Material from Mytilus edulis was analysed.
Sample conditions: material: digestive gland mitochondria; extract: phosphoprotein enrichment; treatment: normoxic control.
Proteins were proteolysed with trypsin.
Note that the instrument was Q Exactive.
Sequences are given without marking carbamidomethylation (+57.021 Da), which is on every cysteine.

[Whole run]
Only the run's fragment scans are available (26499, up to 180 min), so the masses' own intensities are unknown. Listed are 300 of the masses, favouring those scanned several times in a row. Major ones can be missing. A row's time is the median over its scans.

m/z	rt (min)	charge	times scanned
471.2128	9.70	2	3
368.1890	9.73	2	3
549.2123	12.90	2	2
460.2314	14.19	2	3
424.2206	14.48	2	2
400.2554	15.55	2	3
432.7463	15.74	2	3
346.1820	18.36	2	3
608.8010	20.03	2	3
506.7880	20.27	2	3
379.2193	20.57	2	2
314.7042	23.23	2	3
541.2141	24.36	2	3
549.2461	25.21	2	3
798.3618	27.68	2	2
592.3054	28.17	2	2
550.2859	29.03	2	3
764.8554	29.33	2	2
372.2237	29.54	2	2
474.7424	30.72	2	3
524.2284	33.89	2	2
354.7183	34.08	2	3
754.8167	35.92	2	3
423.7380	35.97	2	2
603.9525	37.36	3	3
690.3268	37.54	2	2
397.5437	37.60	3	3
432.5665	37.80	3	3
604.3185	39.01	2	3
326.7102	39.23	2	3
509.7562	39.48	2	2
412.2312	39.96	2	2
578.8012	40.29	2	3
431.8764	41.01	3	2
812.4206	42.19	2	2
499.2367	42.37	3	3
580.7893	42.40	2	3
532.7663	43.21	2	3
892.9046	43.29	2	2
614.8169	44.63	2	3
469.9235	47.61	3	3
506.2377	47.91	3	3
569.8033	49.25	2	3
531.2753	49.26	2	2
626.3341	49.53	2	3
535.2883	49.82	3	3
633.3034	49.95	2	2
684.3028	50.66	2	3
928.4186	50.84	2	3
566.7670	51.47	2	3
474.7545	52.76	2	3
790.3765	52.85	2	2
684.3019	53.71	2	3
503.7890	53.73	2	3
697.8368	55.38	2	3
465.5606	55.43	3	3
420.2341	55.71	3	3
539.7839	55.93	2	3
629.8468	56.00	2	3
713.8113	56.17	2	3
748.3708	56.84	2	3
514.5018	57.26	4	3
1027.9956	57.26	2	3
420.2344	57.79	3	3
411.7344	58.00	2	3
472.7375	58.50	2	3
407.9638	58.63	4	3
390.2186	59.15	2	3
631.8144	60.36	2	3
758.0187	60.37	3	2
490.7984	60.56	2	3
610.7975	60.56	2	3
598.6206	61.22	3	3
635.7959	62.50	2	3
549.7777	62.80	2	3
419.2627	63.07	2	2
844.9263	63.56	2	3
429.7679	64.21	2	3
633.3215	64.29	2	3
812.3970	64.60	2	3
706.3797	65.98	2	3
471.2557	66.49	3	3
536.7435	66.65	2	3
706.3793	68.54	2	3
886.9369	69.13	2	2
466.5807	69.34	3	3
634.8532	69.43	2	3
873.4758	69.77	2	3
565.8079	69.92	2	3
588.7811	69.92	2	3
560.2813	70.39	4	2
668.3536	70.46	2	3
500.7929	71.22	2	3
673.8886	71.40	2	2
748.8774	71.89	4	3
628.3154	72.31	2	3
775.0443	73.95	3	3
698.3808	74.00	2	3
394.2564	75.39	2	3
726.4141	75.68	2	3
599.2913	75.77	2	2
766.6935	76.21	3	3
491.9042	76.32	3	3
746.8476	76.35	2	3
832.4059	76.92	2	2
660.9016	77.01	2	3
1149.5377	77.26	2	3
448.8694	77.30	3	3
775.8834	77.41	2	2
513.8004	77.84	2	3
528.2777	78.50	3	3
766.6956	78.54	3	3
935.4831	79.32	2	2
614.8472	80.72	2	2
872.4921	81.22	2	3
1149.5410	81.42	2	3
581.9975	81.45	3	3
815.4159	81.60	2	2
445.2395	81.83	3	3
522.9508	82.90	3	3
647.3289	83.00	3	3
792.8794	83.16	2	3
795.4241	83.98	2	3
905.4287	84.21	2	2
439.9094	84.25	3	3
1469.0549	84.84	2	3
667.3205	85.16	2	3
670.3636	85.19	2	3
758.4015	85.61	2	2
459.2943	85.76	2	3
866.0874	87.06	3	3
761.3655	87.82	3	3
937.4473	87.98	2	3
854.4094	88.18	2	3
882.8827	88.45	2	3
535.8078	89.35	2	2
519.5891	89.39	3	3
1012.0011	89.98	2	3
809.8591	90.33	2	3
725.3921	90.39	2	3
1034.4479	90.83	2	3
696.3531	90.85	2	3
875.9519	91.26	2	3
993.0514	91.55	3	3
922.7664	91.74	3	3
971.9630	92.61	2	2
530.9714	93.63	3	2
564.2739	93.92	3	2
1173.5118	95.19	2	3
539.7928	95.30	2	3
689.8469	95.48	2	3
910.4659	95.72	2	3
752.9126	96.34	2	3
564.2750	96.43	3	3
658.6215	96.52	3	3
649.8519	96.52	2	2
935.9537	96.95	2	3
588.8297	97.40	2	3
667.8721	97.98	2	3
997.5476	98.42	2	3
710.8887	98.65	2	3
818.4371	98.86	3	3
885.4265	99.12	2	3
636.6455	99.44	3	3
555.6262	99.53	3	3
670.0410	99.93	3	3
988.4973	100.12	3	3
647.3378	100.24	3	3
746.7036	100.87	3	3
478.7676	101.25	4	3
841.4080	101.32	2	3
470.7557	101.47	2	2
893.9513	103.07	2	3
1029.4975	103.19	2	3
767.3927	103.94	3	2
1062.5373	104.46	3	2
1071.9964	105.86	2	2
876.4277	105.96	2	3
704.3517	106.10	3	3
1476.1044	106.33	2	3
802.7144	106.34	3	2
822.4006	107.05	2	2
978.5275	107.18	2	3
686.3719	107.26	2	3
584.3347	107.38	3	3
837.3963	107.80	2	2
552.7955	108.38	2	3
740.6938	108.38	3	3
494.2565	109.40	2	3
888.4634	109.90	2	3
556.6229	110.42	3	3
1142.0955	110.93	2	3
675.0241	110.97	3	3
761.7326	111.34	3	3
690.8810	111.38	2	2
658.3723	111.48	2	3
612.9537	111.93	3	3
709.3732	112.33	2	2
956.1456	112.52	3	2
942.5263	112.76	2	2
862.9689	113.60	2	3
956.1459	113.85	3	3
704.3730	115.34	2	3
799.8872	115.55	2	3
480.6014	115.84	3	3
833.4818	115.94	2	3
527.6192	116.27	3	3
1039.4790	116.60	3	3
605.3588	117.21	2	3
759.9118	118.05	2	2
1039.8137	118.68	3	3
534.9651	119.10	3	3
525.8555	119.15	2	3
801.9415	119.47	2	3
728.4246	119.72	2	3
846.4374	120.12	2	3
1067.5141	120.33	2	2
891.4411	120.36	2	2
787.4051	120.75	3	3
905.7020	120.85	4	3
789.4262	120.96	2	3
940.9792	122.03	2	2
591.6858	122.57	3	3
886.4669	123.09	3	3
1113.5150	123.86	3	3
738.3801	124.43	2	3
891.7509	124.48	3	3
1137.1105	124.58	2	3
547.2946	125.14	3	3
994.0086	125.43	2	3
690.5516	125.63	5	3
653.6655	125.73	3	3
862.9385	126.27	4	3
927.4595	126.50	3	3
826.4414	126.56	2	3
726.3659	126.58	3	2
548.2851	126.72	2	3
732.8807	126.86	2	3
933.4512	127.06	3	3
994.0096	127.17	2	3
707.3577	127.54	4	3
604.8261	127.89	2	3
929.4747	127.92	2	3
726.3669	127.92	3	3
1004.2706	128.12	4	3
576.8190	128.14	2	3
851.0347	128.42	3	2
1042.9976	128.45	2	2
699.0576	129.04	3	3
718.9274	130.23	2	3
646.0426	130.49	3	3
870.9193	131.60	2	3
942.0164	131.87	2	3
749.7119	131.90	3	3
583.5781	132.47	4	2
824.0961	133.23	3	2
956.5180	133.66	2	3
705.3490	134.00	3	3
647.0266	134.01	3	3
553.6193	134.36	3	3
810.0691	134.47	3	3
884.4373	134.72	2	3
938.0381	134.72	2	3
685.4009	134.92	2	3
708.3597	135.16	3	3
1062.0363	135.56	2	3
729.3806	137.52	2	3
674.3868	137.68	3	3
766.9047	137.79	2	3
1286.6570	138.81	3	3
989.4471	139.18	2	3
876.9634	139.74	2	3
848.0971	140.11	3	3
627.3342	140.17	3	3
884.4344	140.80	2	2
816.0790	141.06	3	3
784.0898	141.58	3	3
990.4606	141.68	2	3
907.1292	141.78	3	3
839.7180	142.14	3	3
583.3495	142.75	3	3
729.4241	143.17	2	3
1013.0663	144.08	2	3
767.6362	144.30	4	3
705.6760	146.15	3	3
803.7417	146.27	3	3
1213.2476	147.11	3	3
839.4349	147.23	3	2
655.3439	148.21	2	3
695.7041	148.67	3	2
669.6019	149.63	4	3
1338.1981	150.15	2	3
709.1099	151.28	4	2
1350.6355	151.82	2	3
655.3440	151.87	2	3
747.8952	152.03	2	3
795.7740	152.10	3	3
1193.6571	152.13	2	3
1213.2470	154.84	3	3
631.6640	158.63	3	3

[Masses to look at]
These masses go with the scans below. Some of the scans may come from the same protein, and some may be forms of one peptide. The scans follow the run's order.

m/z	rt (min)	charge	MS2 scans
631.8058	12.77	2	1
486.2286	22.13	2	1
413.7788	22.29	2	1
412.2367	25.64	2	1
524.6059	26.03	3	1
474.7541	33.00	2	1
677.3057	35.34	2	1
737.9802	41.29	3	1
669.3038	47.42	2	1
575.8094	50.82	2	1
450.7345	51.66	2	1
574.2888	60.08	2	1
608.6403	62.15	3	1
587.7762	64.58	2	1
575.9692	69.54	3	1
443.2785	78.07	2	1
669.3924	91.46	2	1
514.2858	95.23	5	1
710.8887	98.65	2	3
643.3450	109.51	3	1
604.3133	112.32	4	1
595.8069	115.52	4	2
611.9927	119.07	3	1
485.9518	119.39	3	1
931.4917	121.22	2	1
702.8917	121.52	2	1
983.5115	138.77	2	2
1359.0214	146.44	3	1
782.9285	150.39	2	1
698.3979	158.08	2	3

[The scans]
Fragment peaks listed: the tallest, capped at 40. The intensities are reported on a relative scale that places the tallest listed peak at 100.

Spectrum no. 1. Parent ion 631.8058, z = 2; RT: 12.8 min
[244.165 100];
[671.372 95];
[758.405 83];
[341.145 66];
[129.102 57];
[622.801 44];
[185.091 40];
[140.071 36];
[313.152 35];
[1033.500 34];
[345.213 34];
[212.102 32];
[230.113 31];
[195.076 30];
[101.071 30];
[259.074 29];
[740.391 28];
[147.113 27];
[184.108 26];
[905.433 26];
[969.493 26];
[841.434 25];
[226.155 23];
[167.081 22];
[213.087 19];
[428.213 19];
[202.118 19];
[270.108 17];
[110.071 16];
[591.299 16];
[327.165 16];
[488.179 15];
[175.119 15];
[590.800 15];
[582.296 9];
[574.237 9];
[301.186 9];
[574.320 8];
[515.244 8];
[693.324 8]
Fragment assignments: 101.071 -> a1, 129.102 -> y1-H2O, 147.113 -> y1, 167.081 -> int SP-H2O, 185.091 -> int SP, 202.118 -> a2, 212.102 -> b2-H2O, 213.087 -> b2-NH3, 226.155 -> y2-H2O, 230.113 -> b2, 244.165 -> y2, 270.108 -> b3-NH3, 327.165 -> int PTQ, 341.145 -> b4-NH3, 345.213 -> y3, 428.213 -> int PTQT, 488.179 -> b5-NH3, 574.320 -> y5, 622.801 -> precursor-H2O++, 671.372 -> y6, 740.391 -> y7-H2O, 758.405 -> y7, 905.433 -> y8, 969.493 -> y10-CH4SO, 1033.500 -> y10
Peptide call: QTGAM[Oxidation]SPTQTPK
How sure: 0.99
Source protein: GIT2 (MEDL_49878, A0A8S3TUU6)

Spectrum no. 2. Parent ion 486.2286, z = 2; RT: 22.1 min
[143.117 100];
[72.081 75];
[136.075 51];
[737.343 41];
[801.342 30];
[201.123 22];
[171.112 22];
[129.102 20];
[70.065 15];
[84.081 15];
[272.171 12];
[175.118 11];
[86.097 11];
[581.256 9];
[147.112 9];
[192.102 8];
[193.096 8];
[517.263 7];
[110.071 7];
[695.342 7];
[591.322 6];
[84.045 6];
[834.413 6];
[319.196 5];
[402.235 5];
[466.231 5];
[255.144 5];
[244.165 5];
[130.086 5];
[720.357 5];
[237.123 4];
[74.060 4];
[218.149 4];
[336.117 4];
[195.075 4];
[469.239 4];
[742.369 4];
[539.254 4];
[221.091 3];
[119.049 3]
Fragment assignments: 72.081 -> imm V, 74.060 -> imm T, 84.081 -> imm K-NH3, 129.102 -> y1-H2O, 130.086 -> y1-NH3, 136.075 -> imm Y, 143.117 -> a2, 147.112 -> y1, 171.112 -> b2, 193.096 -> int GY-CO, 201.123 -> y2-NH3, 218.149 -> y2, 221.091 -> int GY, 319.196 -> y3, 336.117 -> int GYD, 402.235 -> y4-CH4SO, 466.231 -> y4, 517.263 -> y5-CH4SO, 581.256 -> y5, 737.343 -> y7-CH4SO, 801.342 -> y7
Peptide call: AVGYDM[Oxidation]TAK
How sure: 0.99
Source protein: Sterol carrier protein 2 (MEDL_47350, A0A8S3TTA5)

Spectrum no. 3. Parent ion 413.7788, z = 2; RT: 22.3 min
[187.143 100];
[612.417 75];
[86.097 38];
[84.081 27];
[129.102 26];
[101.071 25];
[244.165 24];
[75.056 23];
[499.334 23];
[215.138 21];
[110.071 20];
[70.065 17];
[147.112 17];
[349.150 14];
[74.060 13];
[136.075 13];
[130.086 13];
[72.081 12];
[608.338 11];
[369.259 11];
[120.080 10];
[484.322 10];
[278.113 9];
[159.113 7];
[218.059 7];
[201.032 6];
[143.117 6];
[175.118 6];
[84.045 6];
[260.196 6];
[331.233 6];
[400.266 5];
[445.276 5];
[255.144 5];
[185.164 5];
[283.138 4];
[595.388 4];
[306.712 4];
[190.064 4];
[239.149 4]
Fragment assignments: 70.065 -> imm P, 72.081 -> imm V, 74.060 -> a1, 84.081 -> imm K-NH3, 86.097 -> imm L/I, 129.102 -> y1-H2O, 130.086 -> y1-NH3, 147.112 -> y1, 187.143 -> a2, 215.138 -> b2, 244.165 -> y2, 306.712 -> y5++, 369.259 -> int LVR, 400.266 -> y3, 499.334 -> y4, 595.388 -> y5-NH3, 612.417 -> y5
Peptide call: TLLVRPK
How sure: 0.98
Source protein: NADH dehydrogenase [ubiquinone] 1 alpha subcomplex subunit 11 (MEDL_8582, A0A8S3QDK7)

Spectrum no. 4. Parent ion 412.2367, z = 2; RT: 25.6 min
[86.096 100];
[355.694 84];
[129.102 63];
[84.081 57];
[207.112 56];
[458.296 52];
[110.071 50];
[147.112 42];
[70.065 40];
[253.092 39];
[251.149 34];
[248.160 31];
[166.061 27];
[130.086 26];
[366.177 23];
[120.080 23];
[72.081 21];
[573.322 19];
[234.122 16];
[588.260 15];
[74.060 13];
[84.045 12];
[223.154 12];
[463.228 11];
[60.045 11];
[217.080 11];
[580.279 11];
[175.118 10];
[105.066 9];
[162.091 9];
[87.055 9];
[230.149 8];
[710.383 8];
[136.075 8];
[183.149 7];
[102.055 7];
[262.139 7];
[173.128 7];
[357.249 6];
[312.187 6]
Fragment assignments: 70.065 -> imm P, 74.060 -> imm T, 84.081 -> imm K-NH3, 86.096 -> imm L/I, 110.071 -> imm H, 129.102 -> y1-H2O, 130.086 -> y1-NH3, 147.112 -> y1, 223.154 -> a2, 230.149 -> y2-H2O, 248.160 -> y2, 251.149 -> b2, 253.092 -> int HD, 355.694 -> y6++, 366.177 -> b3, 458.296 -> y4, 463.228 -> b4, 573.322 -> y5, 710.383 -> y6
Peptide call: IHDPLTK
How sure: 0.99
Source protein: Sterol carrier protein 2 (MEDL_47350, A0A8S3TTA5)

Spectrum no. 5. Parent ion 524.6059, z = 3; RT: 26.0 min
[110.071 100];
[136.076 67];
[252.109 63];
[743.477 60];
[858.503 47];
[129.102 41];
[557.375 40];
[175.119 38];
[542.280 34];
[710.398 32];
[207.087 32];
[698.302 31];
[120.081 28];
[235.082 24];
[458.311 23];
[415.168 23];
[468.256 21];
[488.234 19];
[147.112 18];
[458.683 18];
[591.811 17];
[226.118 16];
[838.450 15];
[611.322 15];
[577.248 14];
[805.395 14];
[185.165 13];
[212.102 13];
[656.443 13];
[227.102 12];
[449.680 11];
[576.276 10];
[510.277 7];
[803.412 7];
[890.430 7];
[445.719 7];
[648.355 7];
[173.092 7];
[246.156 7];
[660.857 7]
Fragment assignments: 110.071 -> imm H, 175.119 -> y1, 212.102 -> int NP, 235.082 -> b2-NH3, 246.156 -> y2, 252.109 -> b2, 415.168 -> b7++, 449.680 -> b8-H2O++, 458.311 -> y4, 458.683 -> b8++, 557.375 -> y5, 577.248 -> b5, 656.443 -> y6, 660.857 -> y12++, 743.477 -> y7, 858.503 -> y8
Peptide call: HNPNNHDSVVLVAR
How sure: 0.99
Source protein: Glycogen debranching enzyme (MEDL_17032, A0A8S3R488)

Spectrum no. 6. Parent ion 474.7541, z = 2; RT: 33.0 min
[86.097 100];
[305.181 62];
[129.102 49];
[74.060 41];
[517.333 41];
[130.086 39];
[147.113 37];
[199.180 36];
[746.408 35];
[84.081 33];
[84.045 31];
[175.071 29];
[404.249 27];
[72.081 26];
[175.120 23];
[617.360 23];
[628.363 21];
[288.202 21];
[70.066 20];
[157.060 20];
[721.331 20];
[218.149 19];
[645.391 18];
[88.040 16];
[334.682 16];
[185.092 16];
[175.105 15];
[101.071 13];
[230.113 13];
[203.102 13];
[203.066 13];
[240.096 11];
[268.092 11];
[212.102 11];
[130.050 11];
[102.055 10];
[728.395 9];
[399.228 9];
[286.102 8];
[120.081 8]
Fragment assignments: 72.081 -> imm V, 74.060 -> imm T, 84.045 -> imm Q-NH3, 84.081 -> imm K-NH3, 86.097 -> imm L/I, 88.040 -> a1, 101.071 -> imm Q, 129.102 -> y1-H2O, 130.086 -> y1-NH3, 147.113 -> y1, 175.071 -> a2, 203.066 -> b2, 212.102 -> int TQ-H2O, 218.149 -> y2, 230.113 -> int TQ, 286.102 -> b3-H2O, 305.181 -> y3, 404.249 -> y4, 517.333 -> y5, 628.363 -> y6-NH3, 645.391 -> y6
Peptide call: DSTQLVSAK
How sure: 0.90

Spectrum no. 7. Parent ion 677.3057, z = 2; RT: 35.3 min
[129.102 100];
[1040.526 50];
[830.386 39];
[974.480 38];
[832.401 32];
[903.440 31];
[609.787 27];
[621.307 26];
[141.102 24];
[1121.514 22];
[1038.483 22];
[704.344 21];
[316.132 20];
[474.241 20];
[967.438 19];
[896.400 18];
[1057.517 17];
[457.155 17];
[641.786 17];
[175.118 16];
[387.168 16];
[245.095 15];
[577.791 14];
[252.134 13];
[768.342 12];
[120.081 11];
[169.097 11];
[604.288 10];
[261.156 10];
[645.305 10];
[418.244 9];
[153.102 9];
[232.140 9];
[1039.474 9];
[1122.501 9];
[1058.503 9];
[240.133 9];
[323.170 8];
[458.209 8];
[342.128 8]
Fragment assignments: 120.081 -> imm F, 141.102 -> a2, 169.097 -> b2, 175.118 -> y1, 232.140 -> y2, 252.134 -> b3-CH4SO, 316.132 -> b3, 323.170 -> b4-CH4SO, 387.168 -> b4, 458.209 -> b5, 474.241 -> y5, 604.288 -> y6-NH3, 609.787 -> y12-CH4SO++, 621.307 -> y6, 641.786 -> y12++, 645.305 -> precursor-CH4SO++, 704.344 -> y7-CH4SO, 768.342 -> y7, 832.401 -> y8-CH4SO, 896.400 -> y8, 903.440 -> y9-CH4SO, 967.438 -> y9, 974.480 -> y10-CH4SO, 1038.483 -> y10, 1121.514 -> y11-CH4SO
Peptide call: APM[Oxidation]AAQM[Oxidation]FGNAGR
How sure: 0.99
Source protein: Sterol carrier protein 2 (MEDL_47350, A0A8S3TTA5)

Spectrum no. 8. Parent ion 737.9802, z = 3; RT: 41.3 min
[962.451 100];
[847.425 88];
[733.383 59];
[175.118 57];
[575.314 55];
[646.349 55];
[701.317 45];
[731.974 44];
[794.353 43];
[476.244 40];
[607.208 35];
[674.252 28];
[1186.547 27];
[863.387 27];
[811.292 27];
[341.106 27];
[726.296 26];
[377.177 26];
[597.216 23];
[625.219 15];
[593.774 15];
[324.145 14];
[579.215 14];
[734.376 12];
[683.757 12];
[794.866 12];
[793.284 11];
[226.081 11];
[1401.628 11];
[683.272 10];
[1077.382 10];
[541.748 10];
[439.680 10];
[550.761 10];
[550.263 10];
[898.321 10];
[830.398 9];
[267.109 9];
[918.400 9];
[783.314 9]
Fragment assignments: 175.118 -> y1, 226.081 -> b2-H2O, 267.109 -> int EH, 324.145 -> int HW, 341.106 -> b3-H2O, 377.177 -> y3, 476.244 -> y4, 541.748 -> y10-NH3++, 550.263 -> y10++, 550.761 -> y10++ isotope, 575.314 -> y5, 593.774 -> y11++, 607.208 -> b5-H2O, 625.219 -> b5, 646.349 -> y6, 674.252 -> b11-H2O++, 701.317 -> y13++, 731.974 -> precursor-H2O+++, 733.383 -> y7, 793.284 -> b6-H2O, 794.353 -> y14++, 811.292 -> b6, 830.398 -> y8-NH3, 847.425 -> y8, 898.321 -> b7, 962.451 -> y9, 1186.547 -> y11, 1401.628 -> y13
Peptide call: ENDEHWSQSHDNSAVVSDR
How sure: 0.99
Source protein: a variant or close relative of GIT2 (MEDL_49878, A0A8S3TUU6)

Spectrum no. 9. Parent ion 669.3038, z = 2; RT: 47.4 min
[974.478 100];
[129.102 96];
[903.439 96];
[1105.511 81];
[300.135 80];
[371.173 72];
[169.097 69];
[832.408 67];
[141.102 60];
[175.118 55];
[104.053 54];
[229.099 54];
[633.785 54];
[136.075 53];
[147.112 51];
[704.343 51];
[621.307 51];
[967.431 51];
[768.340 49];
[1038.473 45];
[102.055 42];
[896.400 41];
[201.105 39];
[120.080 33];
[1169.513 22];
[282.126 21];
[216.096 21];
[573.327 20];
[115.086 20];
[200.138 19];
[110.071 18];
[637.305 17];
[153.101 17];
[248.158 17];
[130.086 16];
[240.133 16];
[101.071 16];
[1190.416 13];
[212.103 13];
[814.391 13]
Against scan 7, this peptide measures about 16.00 Da lighter. Shared peaks include scan 7's b2, y1, y6, y7, y8, y9 and y10. Shifted by that mass, divided by the ion's charge: that scan's b3 to 300.135, b4 to 371.173, y12++ to 633.785.
Fragment assignments: 101.071 -> imm Q, 104.053 -> imm M, 120.080 -> imm F, 141.102 -> a2, 169.097 -> b2, 175.118 -> y1, 201.105 -> int PM-CO, 229.099 -> int PM, 282.126 -> b3-H2O, 300.135 -> b3, 371.173 -> b4, 621.307 -> y6, 633.785 -> y12++, 637.305 -> precursor-CH4SO++, 704.343 -> y7-CH4SO, 768.340 -> y7, 896.400 -> y8, 903.439 -> y9-CH4SO, 967.431 -> y9, 974.478 -> y10-CH4SO, 1038.473 -> y10, 1105.511 -> y11-CH4SO, 1169.513 -> y11
Peptide call: APMAAQM[Oxidation]FGNAGR
How sure: 0.90
Source protein: Sterol carrier protein 2 (MEDL_47350, A0A8S3TTA5)

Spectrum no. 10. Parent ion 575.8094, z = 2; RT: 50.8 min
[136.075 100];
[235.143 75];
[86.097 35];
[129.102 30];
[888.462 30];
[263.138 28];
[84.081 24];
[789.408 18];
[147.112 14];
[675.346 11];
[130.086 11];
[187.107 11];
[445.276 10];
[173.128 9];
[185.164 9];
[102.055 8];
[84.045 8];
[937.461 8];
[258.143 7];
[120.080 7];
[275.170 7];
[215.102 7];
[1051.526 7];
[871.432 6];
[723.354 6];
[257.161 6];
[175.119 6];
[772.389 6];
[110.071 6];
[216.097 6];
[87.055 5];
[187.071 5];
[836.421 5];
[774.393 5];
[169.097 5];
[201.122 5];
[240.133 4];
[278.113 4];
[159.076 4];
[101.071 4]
Fragment assignments: 84.045 -> imm E-H2O, 84.081 -> imm K-NH3, 86.097 -> imm L/I, 87.055 -> imm N, 101.071 -> imm Q, 102.055 -> imm E, 129.102 -> y1-H2O, 130.086 -> y1-NH3, 136.075 -> imm Y, 147.112 -> y1, 159.076 -> int EG-CO, 187.071 -> int EG, 216.097 -> int NT, 235.143 -> a2, 257.161 -> y2-H2O, 258.143 -> y2-NH3, 263.138 -> b2, 275.170 -> y2, 445.276 -> y4, 789.408 -> y7
Peptide call: VYVNTEGIQK
How sure: 0.99
Source protein: GNPAT (MEDL_4526, A0A8S3Q2U0)

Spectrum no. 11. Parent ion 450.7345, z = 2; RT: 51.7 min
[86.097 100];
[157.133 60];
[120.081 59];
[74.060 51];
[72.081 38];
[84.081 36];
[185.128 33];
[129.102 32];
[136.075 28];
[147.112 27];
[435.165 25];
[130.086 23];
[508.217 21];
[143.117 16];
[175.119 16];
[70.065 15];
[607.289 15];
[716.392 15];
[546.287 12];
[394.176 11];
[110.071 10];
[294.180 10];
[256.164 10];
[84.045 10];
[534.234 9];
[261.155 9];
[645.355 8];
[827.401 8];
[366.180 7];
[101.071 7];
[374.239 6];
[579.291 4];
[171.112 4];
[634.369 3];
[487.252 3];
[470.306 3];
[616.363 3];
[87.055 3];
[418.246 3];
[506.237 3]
Fragment assignments: 72.081 -> imm V, 74.060 -> imm T, 84.081 -> imm K-NH3, 120.081 -> imm F, 129.102 -> y1-H2O, 130.086 -> y1-NH3, 147.112 -> y1, 294.180 -> y2, 508.217 -> b4, 607.289 -> b5
Peptide call: VFCTVFK
How sure: 0.10
Alternatives: QFMTVFK [0.10]; RHTGSTNK [0.10]

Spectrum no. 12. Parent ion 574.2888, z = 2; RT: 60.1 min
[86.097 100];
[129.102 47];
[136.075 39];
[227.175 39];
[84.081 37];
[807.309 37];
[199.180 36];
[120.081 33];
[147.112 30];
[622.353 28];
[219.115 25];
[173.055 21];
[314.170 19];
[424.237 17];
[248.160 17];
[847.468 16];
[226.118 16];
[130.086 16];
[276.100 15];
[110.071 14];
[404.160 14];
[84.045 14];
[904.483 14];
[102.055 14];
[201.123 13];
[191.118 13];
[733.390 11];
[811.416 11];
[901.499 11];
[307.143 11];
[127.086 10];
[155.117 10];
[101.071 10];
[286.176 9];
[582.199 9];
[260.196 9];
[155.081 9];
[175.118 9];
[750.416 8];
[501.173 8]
Fragment assignments: -
Peptide call: unidentified

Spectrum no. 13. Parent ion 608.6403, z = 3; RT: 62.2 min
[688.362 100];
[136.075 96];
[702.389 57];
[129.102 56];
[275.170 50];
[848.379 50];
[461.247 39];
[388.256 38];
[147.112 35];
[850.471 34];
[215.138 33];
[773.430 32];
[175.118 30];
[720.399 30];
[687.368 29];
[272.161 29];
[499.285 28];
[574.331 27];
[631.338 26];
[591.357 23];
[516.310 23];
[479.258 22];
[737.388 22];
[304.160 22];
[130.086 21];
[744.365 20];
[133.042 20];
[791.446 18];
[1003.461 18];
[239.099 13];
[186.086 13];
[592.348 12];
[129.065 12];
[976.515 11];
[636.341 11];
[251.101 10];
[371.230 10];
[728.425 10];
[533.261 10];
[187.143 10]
Fragment assignments: -
Peptide call: none found

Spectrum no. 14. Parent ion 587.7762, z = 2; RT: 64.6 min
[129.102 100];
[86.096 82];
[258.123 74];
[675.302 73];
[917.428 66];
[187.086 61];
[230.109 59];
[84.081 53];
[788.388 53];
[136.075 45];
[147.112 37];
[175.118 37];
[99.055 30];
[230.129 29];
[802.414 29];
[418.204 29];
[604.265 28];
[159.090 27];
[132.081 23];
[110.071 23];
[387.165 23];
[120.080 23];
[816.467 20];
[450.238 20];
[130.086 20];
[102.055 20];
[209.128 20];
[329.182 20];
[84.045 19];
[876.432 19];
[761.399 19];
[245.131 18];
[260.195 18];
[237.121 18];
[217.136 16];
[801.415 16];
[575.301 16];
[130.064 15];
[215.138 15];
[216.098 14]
Fragment assignments: 84.045 -> imm E-H2O, 86.096 -> imm L/I, 102.055 -> imm E, 159.090 -> imm W, 175.118 -> y1, 230.129 -> a2, 258.123 -> b2, 387.165 -> b3, 418.204 -> y3, 604.265 -> y5, 675.302 -> y6, 788.388 -> y7, 917.428 -> y8
Peptide call: AWEIAADNER
How sure: 0.99
Source protein: SLC5A6 (MEDL_12487, A0A8S3QQ25)

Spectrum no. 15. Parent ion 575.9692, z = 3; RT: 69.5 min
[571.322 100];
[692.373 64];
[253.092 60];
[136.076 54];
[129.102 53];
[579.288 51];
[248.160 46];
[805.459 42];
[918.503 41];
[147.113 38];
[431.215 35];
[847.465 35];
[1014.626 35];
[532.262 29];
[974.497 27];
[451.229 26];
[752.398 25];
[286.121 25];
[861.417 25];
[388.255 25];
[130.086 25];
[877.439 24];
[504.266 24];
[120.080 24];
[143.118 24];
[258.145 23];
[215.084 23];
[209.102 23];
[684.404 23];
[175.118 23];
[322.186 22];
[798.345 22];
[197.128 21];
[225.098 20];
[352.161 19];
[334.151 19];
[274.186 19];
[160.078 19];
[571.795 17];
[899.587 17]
Fragment assignments: 129.102 -> y1-H2O, 130.086 -> y1-NH3, 136.076 -> imm Y, 143.118 -> a2, 147.113 -> y1, 258.145 -> y2-NH3, 388.255 -> y3, 431.215 -> b8++, 504.266 -> a5, 532.262 -> b5, 579.288 -> b11-H2O++, 752.398 -> y6, 847.465 -> y7-H2O, 861.417 -> b8, 974.497 -> b9
Peptide call: GLHSHITDINSYLQK
How sure: 0.90
Source protein: PSMD7 (MEDL_22434, A0A8S3RNU0)

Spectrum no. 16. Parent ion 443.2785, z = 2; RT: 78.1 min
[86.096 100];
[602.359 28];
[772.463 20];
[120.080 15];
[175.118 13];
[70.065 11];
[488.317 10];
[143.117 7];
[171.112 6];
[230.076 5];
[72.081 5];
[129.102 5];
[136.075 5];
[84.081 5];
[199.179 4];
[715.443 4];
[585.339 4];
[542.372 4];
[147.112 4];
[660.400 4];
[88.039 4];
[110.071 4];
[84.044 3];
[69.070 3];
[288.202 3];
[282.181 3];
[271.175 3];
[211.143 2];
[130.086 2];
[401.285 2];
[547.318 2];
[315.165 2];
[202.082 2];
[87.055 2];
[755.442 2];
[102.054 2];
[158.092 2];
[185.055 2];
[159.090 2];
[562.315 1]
Fragment assignments: 86.096 -> imm L/I, 87.055 -> imm N, 143.117 -> a2, 158.092 -> y1-NH3, 171.112 -> b2, 175.118 -> y1, 202.082 -> int NS, 271.175 -> y2-NH3, 288.202 -> y2, 315.165 -> int INS, 401.285 -> y3, 488.317 -> y4, 585.339 -> y5-NH3, 602.359 -> y5, 715.443 -> y6, 755.442 -> y7-NH3, 772.463 -> y7
Peptide call: LGINSLIR
How sure: 0.99
Source protein: Glycogen debranching enzyme (MEDL_17032, A0A8S3R488)

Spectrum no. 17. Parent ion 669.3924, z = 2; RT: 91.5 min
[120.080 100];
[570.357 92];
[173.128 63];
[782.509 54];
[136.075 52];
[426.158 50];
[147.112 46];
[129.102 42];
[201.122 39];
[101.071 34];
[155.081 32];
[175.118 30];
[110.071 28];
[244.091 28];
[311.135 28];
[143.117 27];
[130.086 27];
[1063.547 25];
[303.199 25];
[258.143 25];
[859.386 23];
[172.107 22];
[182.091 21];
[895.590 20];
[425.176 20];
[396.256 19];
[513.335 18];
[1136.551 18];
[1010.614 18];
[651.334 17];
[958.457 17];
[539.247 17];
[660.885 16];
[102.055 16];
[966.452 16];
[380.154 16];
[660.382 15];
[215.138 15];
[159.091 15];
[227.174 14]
Fragment assignments: 101.071 -> a1, 129.102 -> y1-H2O, 130.086 -> y1-NH3, 147.112 -> y1, 155.081 -> int GP, 172.107 -> a2, 182.091 -> b2-H2O, 227.174 -> int IL, 244.091 -> int QD, 303.199 -> y3, 311.135 -> b3-NH3, 425.176 -> b4-H2O, 426.158 -> b4-NH3, 513.335 -> y5, 539.247 -> b5-NH3, 570.357 -> y6, 651.334 -> b6-H2O, 660.382 -> precursor-H2O++, 660.885 -> precursor-NH3++, 782.509 -> y8, 895.590 -> y9, 1010.614 -> y10
Peptide call: QAQDILVGPLGVK
How sure: 0.99
Source protein: Glycogen debranching enzyme (MEDL_17032, A0A8S3R488)

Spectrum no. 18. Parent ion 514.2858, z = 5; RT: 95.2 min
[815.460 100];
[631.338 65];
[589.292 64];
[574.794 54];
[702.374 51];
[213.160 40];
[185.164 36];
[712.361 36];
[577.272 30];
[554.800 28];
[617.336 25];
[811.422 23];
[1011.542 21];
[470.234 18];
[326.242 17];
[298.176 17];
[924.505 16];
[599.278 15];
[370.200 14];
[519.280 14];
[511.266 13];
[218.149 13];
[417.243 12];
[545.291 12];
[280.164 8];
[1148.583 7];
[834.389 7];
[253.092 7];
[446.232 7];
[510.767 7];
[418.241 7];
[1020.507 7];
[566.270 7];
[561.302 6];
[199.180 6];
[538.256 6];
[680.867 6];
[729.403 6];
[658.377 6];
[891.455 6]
Fragment assignments: 218.149 -> y2, 280.164 -> int PSL-H2O, 298.176 -> int PSL, 326.242 -> int LVL, 370.200 -> y10+++, 470.234 -> y4, 510.767 -> b8++, 554.800 -> y10++, 574.794 -> b9++, 599.278 -> y5, 631.338 -> b10++, 680.867 -> b11++, 712.361 -> y6, 811.422 -> y7, 924.505 -> y8, 1011.542 -> y9, 1020.507 -> b8, 1148.583 -> b9
Peptide call: LKEHLHFDQLVVPSLVLEHDAK
How sure: 0.99
Source protein: Rho GTPase-activating protein 1,Rho GTPase-activating protein 68F,Rho GTPase-activating protein 8 (MEDL_4475, A0A8S3PZ14)

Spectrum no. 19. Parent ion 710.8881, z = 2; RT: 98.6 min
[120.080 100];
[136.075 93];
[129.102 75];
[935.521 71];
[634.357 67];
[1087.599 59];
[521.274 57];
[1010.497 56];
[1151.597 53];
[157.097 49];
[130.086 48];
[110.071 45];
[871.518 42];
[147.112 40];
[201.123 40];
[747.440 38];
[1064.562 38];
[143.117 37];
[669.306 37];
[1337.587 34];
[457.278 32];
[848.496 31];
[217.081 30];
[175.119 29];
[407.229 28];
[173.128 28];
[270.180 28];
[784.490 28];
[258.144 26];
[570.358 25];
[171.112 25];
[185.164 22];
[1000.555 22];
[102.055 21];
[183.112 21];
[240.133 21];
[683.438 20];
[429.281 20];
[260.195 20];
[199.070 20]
Fragment assignments: 102.055 -> imm E, 129.102 -> a2, 130.086 -> y1-NH3, 143.117 -> int GL-CO, 147.112 -> y1, 157.097 -> b2, 171.112 -> int GL, 173.128 -> int LS-CO, 183.112 -> int LS-H2O, 199.070 -> int SE-H2O, 201.123 -> int LS, 217.081 -> int SE, 240.133 -> int GLS-H2O, 258.144 -> int GLS, 260.195 -> y2, 270.180 -> b3, 407.229 -> y3, 457.278 -> y4-CH4SO, 521.274 -> y4, 570.358 -> y5-CH4SO, 634.357 -> y5, 683.438 -> y6-CH4SO, 747.440 -> y6, 784.490 -> y7-CH4SO, 848.496 -> y7, 871.518 -> y8-CH4SO, 935.521 -> y8, 1064.562 -> y9, 1087.599 -> y10-CH4SO, 1151.597 -> y10
Peptide call: VGLSESTLLNM[Oxidation]LK
How sure: 0.99
Source protein: 60S acidic ribosomal protein P0 (MEDL_26391, A0A8S3RZZ6)

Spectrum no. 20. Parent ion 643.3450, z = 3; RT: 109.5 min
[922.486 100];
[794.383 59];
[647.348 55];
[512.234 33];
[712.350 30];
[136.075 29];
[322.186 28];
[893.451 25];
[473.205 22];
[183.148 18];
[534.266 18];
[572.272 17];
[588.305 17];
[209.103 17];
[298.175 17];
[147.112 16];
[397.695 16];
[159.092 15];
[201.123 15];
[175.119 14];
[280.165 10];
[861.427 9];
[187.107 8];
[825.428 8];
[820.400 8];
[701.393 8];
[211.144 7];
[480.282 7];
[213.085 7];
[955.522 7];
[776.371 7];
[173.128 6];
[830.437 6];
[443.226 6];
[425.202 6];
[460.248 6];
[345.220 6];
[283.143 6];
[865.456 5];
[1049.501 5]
Fragment assignments: 136.075 -> imm Y, 147.112 -> y1, 173.128 -> int IS-CO, 183.148 -> int IP-CO, 201.123 -> int IS, 209.103 -> b2, 211.144 -> int IP, 213.085 -> int PD, 280.165 -> int PIS-H2O, 298.175 -> int PIS, 322.186 -> b3, 397.695 -> b7++, 425.202 -> y3, 473.205 -> int PDIM[Oxidation], 512.234 -> y4, 534.266 -> b5, 572.272 -> int PDIM[Oxidation]V, 647.348 -> b6, 712.350 -> y6, 776.371 -> b7-H2O, 794.383 -> b7, 825.428 -> y7, 865.456 -> a8, 893.451 -> b8, 922.486 -> y8
Peptide call: AHIPDIM[Oxidation]VIPISISYDK
How sure: 0.99
Source protein: GNPAT (MEDL_4526, A0A8S3Q2U0)

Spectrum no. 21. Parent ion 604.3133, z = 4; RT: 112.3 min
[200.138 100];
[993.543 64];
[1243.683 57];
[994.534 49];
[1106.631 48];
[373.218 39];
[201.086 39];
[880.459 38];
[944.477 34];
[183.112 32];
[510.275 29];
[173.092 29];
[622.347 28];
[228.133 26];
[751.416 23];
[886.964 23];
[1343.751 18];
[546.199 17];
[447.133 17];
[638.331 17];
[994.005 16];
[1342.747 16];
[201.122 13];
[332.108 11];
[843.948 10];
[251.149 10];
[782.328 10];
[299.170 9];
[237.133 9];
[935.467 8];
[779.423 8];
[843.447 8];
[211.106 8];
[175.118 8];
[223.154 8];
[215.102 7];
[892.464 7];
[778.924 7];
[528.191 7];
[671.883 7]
Fragment assignments: 173.092 -> int AE-CO, 175.118 -> y1, 200.138 -> a2, 201.086 -> int AE, 211.106 -> b2-NH3, 215.102 -> int VD, 223.154 -> int HL-CO, 228.133 -> b2, 237.133 -> int VH, 251.149 -> int HL, 299.170 -> b3, 332.108 -> int DSE, 373.218 -> y3, 447.133 -> int DSED, 510.275 -> y4, 622.347 -> y10++, 638.331 -> y5, 671.883 -> y11++, 751.416 -> y6, 778.924 -> y13++, 779.423 -> y13++ isotope, 843.447 -> y14++, 843.948 -> y14++ isotope, 880.459 -> y7, 886.964 -> y15++, 935.467 -> y16-H2O++, 944.477 -> y16++, 993.543 -> y8, 994.005 -> y17++, 1106.631 -> y9, 1243.683 -> y10, 1342.747 -> y11, 1343.751 -> y11 isotope
Peptide call: NIAEVDSEDVVHLLEIQHPTR
How sure: 0.99
Source protein: GNPAT (MEDL_4526, A0A8S3Q2U0)

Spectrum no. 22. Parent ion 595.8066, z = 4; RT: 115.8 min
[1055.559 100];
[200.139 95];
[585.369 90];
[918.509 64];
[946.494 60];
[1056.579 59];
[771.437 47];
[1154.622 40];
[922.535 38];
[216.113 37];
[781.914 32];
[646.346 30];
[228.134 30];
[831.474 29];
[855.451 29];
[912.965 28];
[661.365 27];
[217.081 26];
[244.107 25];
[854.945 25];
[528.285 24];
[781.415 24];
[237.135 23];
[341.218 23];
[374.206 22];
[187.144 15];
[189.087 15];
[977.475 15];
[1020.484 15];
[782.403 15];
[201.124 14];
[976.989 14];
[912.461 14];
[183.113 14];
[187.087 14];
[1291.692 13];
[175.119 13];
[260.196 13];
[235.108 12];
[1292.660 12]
Fragment assignments: 175.119 -> y1, 183.113 -> int LS-H2O, 189.087 -> int SE-CO, 200.139 -> a2, 201.124 -> int LS, 217.081 -> int SE, 228.134 -> b2, 237.135 -> int VH, 341.218 -> b3, 528.285 -> y9++, 585.369 -> y5, 646.346 -> y11++, 771.437 -> y7, 781.415 -> y14++, 781.914 -> y14++ isotope, 854.945 -> y15++, 855.451 -> y15++ isotope, 912.461 -> y16++, 912.965 -> y16++ isotope, 918.509 -> y8, 976.989 -> y17++, 1020.484 -> y18++, 1055.559 -> y9, 1154.622 -> y10, 1291.692 -> y11
Peptide call: NLLSEDFGNVHVHFGEPLSIR
How sure: 0.99
Source protein: GNPAT (MEDL_4526, A0A8S3Q2U0)

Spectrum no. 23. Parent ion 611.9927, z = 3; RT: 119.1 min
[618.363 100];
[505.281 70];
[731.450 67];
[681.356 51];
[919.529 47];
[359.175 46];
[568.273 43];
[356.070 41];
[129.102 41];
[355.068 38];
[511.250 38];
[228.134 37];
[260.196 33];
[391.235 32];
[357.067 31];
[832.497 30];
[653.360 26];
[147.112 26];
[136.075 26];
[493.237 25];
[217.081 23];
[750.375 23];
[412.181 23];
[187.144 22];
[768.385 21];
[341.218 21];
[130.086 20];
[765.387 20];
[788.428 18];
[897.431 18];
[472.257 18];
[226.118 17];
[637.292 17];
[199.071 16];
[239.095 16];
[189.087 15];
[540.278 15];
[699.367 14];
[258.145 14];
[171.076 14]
Fragment assignments: 129.102 -> y1-H2O, 130.086 -> y1-NH3, 147.112 -> y1, 171.076 -> int ST-H2O, 189.087 -> int ST, 199.071 -> int SE-H2O, 217.081 -> int SE, 228.134 -> int LN, 258.145 -> int GLS, 260.196 -> y2, 341.218 -> int LLN, 359.175 -> int LNM, 391.235 -> y3, 412.181 -> b4-H2O, 472.257 -> int LLNM, 505.281 -> y4, 511.250 -> b5-H2O, 568.273 -> b6-H2O, 618.363 -> y5, 653.360 -> y12++, 681.356 -> b7-H2O, 699.367 -> b7, 731.450 -> y6, 768.385 -> b8-H2O, 832.497 -> y7, 897.431 -> b9-H2O, 919.529 -> y8
Peptide call: EGDKVGLSESTLLNMLK
How sure: 0.99
Source protein: 60S acidic ribosomal protein P0 (MEDL_26391, A0A8S3RZZ6)

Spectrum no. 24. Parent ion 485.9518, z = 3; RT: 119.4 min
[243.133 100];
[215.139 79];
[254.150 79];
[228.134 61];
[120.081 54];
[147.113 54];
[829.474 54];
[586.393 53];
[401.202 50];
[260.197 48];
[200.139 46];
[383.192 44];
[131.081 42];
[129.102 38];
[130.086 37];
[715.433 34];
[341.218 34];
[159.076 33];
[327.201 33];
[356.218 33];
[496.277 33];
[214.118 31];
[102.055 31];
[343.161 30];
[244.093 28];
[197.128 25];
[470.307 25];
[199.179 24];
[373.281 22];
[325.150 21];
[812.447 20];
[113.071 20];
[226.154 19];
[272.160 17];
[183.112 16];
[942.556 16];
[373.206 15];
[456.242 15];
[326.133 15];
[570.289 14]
Fragment assignments: 102.055 -> imm E, 129.102 -> y1-H2O, 130.086 -> y1-NH3, 131.081 -> a2, 147.113 -> y1, 159.076 -> b2, 197.128 -> int TI-H2O, 200.139 -> int LN-CO, 214.118 -> int VN, 215.139 -> int TI, 228.134 -> int LN, 243.133 -> int IE, 244.093 -> int NE, 254.150 -> b3-H2O, 260.197 -> y2, 272.160 -> b3, 325.150 -> int NEV-H2O, 327.201 -> int VNL, 341.218 -> int ILN, 343.161 -> int NEV, 356.218 -> int IEI, 373.206 -> a4, 373.281 -> y3, 383.192 -> b4-H2O, 401.202 -> b4, 456.242 -> int LNEV, 496.277 -> b5-H2O, 586.393 -> y5, 715.433 -> y6, 812.447 -> y7-NH3, 829.474 -> y7, 942.556 -> y8
Peptide call: GTIEILNEVNLIK
How sure: 0.99
Source protein: 60S acidic ribosomal protein P0 (MEDL_26391, A0A8S3RZZ6)

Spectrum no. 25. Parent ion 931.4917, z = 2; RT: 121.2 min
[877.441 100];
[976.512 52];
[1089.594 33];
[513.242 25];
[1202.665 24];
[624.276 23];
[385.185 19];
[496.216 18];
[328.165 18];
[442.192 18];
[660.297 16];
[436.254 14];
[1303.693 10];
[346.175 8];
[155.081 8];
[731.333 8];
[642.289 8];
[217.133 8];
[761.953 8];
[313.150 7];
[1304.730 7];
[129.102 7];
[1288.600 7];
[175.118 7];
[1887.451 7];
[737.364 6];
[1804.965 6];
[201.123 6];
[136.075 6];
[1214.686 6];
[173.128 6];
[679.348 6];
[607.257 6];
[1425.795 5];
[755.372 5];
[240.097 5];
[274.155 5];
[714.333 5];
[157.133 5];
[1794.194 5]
Fragment assignments: 129.102 -> y1-H2O, 155.081 -> int GP, 201.123 -> y2-NH3, 240.097 -> b2-H2O, 313.150 -> int PTN, 328.165 -> int PFT-H2O, 346.175 -> int PFT, 436.254 -> y4, 442.192 -> int PTNE, 642.289 -> b6-H2O, 660.297 -> b6, 679.348 -> y6, 755.372 -> b7-H2O, 877.441 -> y8, 976.512 -> y9, 1089.594 -> y10, 1202.665 -> y11
Peptide call: EQGPFTLIVPTNEAFAK
How sure: 0.90
Source protein: FAS1 domain-containing protein (MEDL_61336, A0A8S3UVK6)

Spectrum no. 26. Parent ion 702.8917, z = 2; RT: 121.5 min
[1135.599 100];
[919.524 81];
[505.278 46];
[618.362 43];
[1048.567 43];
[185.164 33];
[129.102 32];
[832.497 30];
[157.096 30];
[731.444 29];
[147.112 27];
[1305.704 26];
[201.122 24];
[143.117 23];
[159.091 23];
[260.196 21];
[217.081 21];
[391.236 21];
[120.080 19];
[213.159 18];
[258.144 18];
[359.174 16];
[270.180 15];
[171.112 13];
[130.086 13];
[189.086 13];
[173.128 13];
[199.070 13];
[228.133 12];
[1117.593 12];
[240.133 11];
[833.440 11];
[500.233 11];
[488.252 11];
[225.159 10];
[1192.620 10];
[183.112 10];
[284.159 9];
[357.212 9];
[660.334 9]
Against scan 19, this peptide measures about 15.99 Da lighter. Shared peaks include that scan's b2, b3, y1 and y2. Moved by the same mass: that scan's y3 to 391.236, y4 to 505.278, y5 to 618.362, y6 to 731.444, y7 to 832.497.
Fragment assignments: 129.102 -> a2, 130.086 -> y1-NH3, 143.117 -> int GL-CO, 147.112 -> y1, 157.096 -> b2, 171.112 -> int GL, 173.128 -> int LS-CO, 183.112 -> int LS-H2O, 189.086 -> int ST, 199.070 -> int SE-H2O, 201.122 -> int LS, 217.081 -> int SE, 228.133 -> int LN, 240.133 -> int GLS-H2O, 258.144 -> int GLS, 260.196 -> y2, 270.180 -> b3, 357.212 -> b4, 359.174 -> int LNM, 391.236 -> y3, 488.252 -> y4-NH3, 505.278 -> y4, 618.362 -> y5, 731.444 -> y6, 832.497 -> y7, 919.524 -> y8, 1048.567 -> y9, 1117.593 -> y10-H2O, 1135.599 -> y10, 1305.704 -> y12
Peptide call: VGLSESTLLNMLK
How sure: 0.99
Source protein: 60S acidic ribosomal protein P0 (MEDL_26391, A0A8S3RZZ6)

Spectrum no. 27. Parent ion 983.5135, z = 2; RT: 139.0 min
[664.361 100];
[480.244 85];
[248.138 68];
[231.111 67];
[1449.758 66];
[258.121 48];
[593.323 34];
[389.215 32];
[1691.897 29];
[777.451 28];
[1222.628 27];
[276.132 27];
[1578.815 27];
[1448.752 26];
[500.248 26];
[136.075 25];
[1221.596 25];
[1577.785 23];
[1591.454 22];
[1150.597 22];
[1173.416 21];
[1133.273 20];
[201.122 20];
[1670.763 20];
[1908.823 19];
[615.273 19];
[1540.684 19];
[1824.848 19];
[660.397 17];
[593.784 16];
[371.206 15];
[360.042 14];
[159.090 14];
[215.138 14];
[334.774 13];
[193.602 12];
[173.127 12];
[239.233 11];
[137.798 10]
Fragment assignments: 248.138 -> a2, 258.121 -> b2-H2O, 276.132 -> b2, 371.206 -> b3-H2O, 389.215 -> b3, 480.244 -> y4, 500.248 -> b4-H2O, 593.323 -> y5, 615.273 -> b6-NH3, 664.361 -> y6, 777.451 -> y7, 1150.597 -> y10, 1448.752 -> y14, 1577.785 -> y15
Peptide call: QFIEGGLANCVLALGFEK
How sure: 0.90
Source protein: Sterol carrier protein 2 (MEDL_47350, A0A8S3TTA5)

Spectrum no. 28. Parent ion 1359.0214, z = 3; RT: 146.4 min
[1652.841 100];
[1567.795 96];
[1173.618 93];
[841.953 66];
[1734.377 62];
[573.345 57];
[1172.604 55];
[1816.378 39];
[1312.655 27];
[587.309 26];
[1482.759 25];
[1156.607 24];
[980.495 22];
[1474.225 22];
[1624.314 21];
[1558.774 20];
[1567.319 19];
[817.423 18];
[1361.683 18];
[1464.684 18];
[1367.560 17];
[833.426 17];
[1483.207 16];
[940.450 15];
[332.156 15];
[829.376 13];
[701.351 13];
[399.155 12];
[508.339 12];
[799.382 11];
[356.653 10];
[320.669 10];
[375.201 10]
Fragment assignments: 573.345 -> y4, 587.309 -> y9++, 817.423 -> y6, 841.953 -> y14++, 980.495 -> b9-H2O, 1156.607 -> y9-NH3, 1172.604 -> y20++, 1173.618 -> y9, 1474.225 -> y25-NH3++, 1482.759 -> y25++, 1558.774 -> y27-H2O++, 1567.795 -> y27++, 1624.314 -> y28++, 1652.841 -> y29++, 1734.377 -> y30++
Peptide call: ISPFYYGLGIQN[Deamidated]VYDNGTIFEPAILDIKDEDLRER
How sure: 0.40
Alternatives: ISPFYYGLGIQNVYDN[Deamidated]GTIFEPAILDIKDEDLRER [0.30]; ISPFYYGLGIQ[Deamidated]NVYDNGTIFEPAILDIKDEDLRER [0.15]
Source protein: 60S acidic ribosomal protein P0 (MEDL_26391, A0A8S3RZZ6)

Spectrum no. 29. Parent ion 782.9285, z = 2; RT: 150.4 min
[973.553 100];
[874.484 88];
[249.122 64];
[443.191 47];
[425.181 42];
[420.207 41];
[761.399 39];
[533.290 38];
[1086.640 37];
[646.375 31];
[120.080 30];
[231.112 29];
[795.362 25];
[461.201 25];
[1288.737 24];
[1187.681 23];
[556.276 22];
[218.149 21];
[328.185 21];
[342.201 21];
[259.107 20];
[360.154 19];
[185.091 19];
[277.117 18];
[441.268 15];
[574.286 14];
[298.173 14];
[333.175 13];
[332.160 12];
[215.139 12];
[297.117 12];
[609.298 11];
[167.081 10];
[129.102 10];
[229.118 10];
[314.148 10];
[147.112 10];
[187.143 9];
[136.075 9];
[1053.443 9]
Fragment assignments: 120.080 -> imm F, 129.102 -> y1-H2O, 147.112 -> y1, 187.143 -> int TL-CO, 215.139 -> int TL, 218.149 -> y2, 229.118 -> int ID, 249.122 -> a2, 259.107 -> b2-H2O, 277.117 -> b2, 328.185 -> int VID, 333.175 -> y3, 342.201 -> int IDI, 360.154 -> b3-H2O, 420.207 -> y4, 441.268 -> int LVID, 461.201 -> b4-H2O, 533.290 -> y5, 574.286 -> b5-H2O, 646.375 -> y6, 761.399 -> y7, 874.484 -> y8, 973.553 -> y9, 1086.640 -> y10, 1187.681 -> y11, 1288.737 -> y12
Peptide call: EFTTLVIDILSDAK
How sure: 0.99
Source protein: GIT2 (MEDL_49878, A0A8S3TUU6)

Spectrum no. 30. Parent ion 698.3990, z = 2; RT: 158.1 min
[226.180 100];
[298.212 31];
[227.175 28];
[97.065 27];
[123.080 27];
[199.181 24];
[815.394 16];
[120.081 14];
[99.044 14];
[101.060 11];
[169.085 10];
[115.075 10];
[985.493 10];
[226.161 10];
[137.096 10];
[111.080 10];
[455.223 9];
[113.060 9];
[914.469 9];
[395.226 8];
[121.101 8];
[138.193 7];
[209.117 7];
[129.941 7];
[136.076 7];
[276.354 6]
Fragment assignments: 120.081 -> imm F, 199.181 -> a2, 227.175 -> b2, 298.212 -> b3, 395.226 -> y3, 815.394 -> y7, 914.469 -> y8, 985.493 -> y9
Peptide call: LLAIAVGTDFTFK
How sure: 0.99
Source protein: 60S acidic ribosomal protein P0 (MEDL_26391, A0A8S3RZZ6)

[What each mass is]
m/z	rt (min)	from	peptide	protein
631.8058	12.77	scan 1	QTGAM[Oxidation]SPTQTPK	GIT2 (A0A8S3TUU6)
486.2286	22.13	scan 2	AVGYDM[Oxidation]TAK	Sterol carrier protein 2 (A0A8S3TTA5)
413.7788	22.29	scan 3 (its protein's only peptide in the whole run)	TLLVRPK	NADH dehydrogenase [ubiquinone] 1 alpha subcomplex subunit 11 (A0A8S3QDK7) (rests on one peptide)
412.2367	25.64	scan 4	IHDPLTK	Sterol carrier protein 2 (A0A8S3TTA5)
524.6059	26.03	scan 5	HNPNNHDSVVLVAR	Glycogen debranching enzyme (A0A8S3R488)
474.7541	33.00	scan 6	DSTQLVSAK	-
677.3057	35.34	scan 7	APM[Oxidation]AAQM[Oxidation]FGNAGR	Sterol carrier protein 2 (A0A8S3TTA5)
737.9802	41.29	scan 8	ENDEHWSQSHDNSAVVSDR	a variant or close relative of GIT2 (A0A8S3TUU6)
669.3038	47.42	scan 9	APMAAQM[Oxidation]FGNAGR	Sterol carrier protein 2 (A0A8S3TTA5)
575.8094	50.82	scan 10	VYVNTEGIQK	GNPAT (A0A8S3Q2U0)
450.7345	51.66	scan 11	VFCTVFK (only a guess)	-
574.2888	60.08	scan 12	unknown	-
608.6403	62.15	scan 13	unknown	-
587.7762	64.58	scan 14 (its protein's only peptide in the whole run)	AWEIAADNER	SLC5A6 (A0A8S3QQ25) (rests on one peptide)
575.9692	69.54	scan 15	GLHSHITDINSYLQK	PSMD7 (A0A8S3RNU0)
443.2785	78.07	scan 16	LGINSLIR	Glycogen debranching enzyme (A0A8S3R488)
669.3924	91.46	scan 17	QAQDILVGPLGVK	Glycogen debranching enzyme (A0A8S3R488)
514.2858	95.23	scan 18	LKEHLHFDQLVVPSLVLEHDAK	Rho GTPase-activating protein 1,Rho GTPase-activating protein 68F,Rho GTPase-activating protein 8 (A0A8S3PZ14)
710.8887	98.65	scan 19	VGLSESTLLNM[Oxidation]LK	60S acidic ribosomal protein P0 (A0A8S3RZZ6)
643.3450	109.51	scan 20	AHIPDIM[Oxidation]VIPISISYDK	GNPAT (A0A8S3Q2U0)
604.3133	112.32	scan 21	NIAEVDSEDVVHLLEIQHPTR	GNPAT (A0A8S3Q2U0)
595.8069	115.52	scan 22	NLLSEDFGNVHVHFGEPLSIR	GNPAT (A0A8S3Q2U0)
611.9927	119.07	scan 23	EGDKVGLSESTLLNMLK	60S acidic ribosomal protein P0 (A0A8S3RZZ6)
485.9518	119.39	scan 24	GTIEILNEVNLIK	60S acidic ribosomal protein P0 (A0A8S3RZZ6)
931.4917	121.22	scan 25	EQGPFTLIVPTNEAFAK	FAS1 domain-containing protein (A0A8S3UVK6)
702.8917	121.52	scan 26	VGLSESTLLNMLK	60S acidic ribosomal protein P0 (A0A8S3RZZ6)
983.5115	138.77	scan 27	QFIEGGLANCVLALGFEK	Sterol carrier protein 2 (A0A8S3TTA5)
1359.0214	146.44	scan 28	ISPFYYGLGIQN[Deamidated]VYDNGTIFEPAILDIKDEDLRER (site uncertain)	60S acidic ribosomal protein P0 (A0A8S3RZZ6)
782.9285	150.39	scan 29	EFTTLVIDILSDAK	GIT2 (A0A8S3TUU6)
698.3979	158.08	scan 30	LLAIAVGTDFTFK	60S acidic ribosomal protein P0 (A0A8S3RZZ6)

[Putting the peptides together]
- Scans 1, 8 and 29: 3 peptides of GIT2 (MEDL_49878, A0A8S3TUU6) or of its close relatives.
- Scans 2, 4, 7, 9 and 27: 4 peptides of Sterol carrier protein 2 (MEDL_47350, A0A8S3TTA5). These scans cover residues 105-122, 155-167, 214-220 and 274-282 of its 540 residues.
- Scans 5, 16 and 17: 3 peptides of Glycogen debranching enzyme (MEDL_17032, A0A8S3R488). These scans cover residues 507-514, 670-683 and 1332-1344 of its 1491 residues.
- Scans 10, 20, 21 and 22: 4 peptides of GNPAT (MEDL_4526, A0A8S3Q2U0). These scans cover residues 128-137, 261-277, 306-326 and 434-454 of its 583 residues.
- Scans 19, 23, 24, 26, 28 and 30: 5 peptides of 60S acidic ribosomal protein P0 (MEDL_26391, A0A8S3RZZ6). These scans cover residues 150-214 and 248-260 of its 315 residues.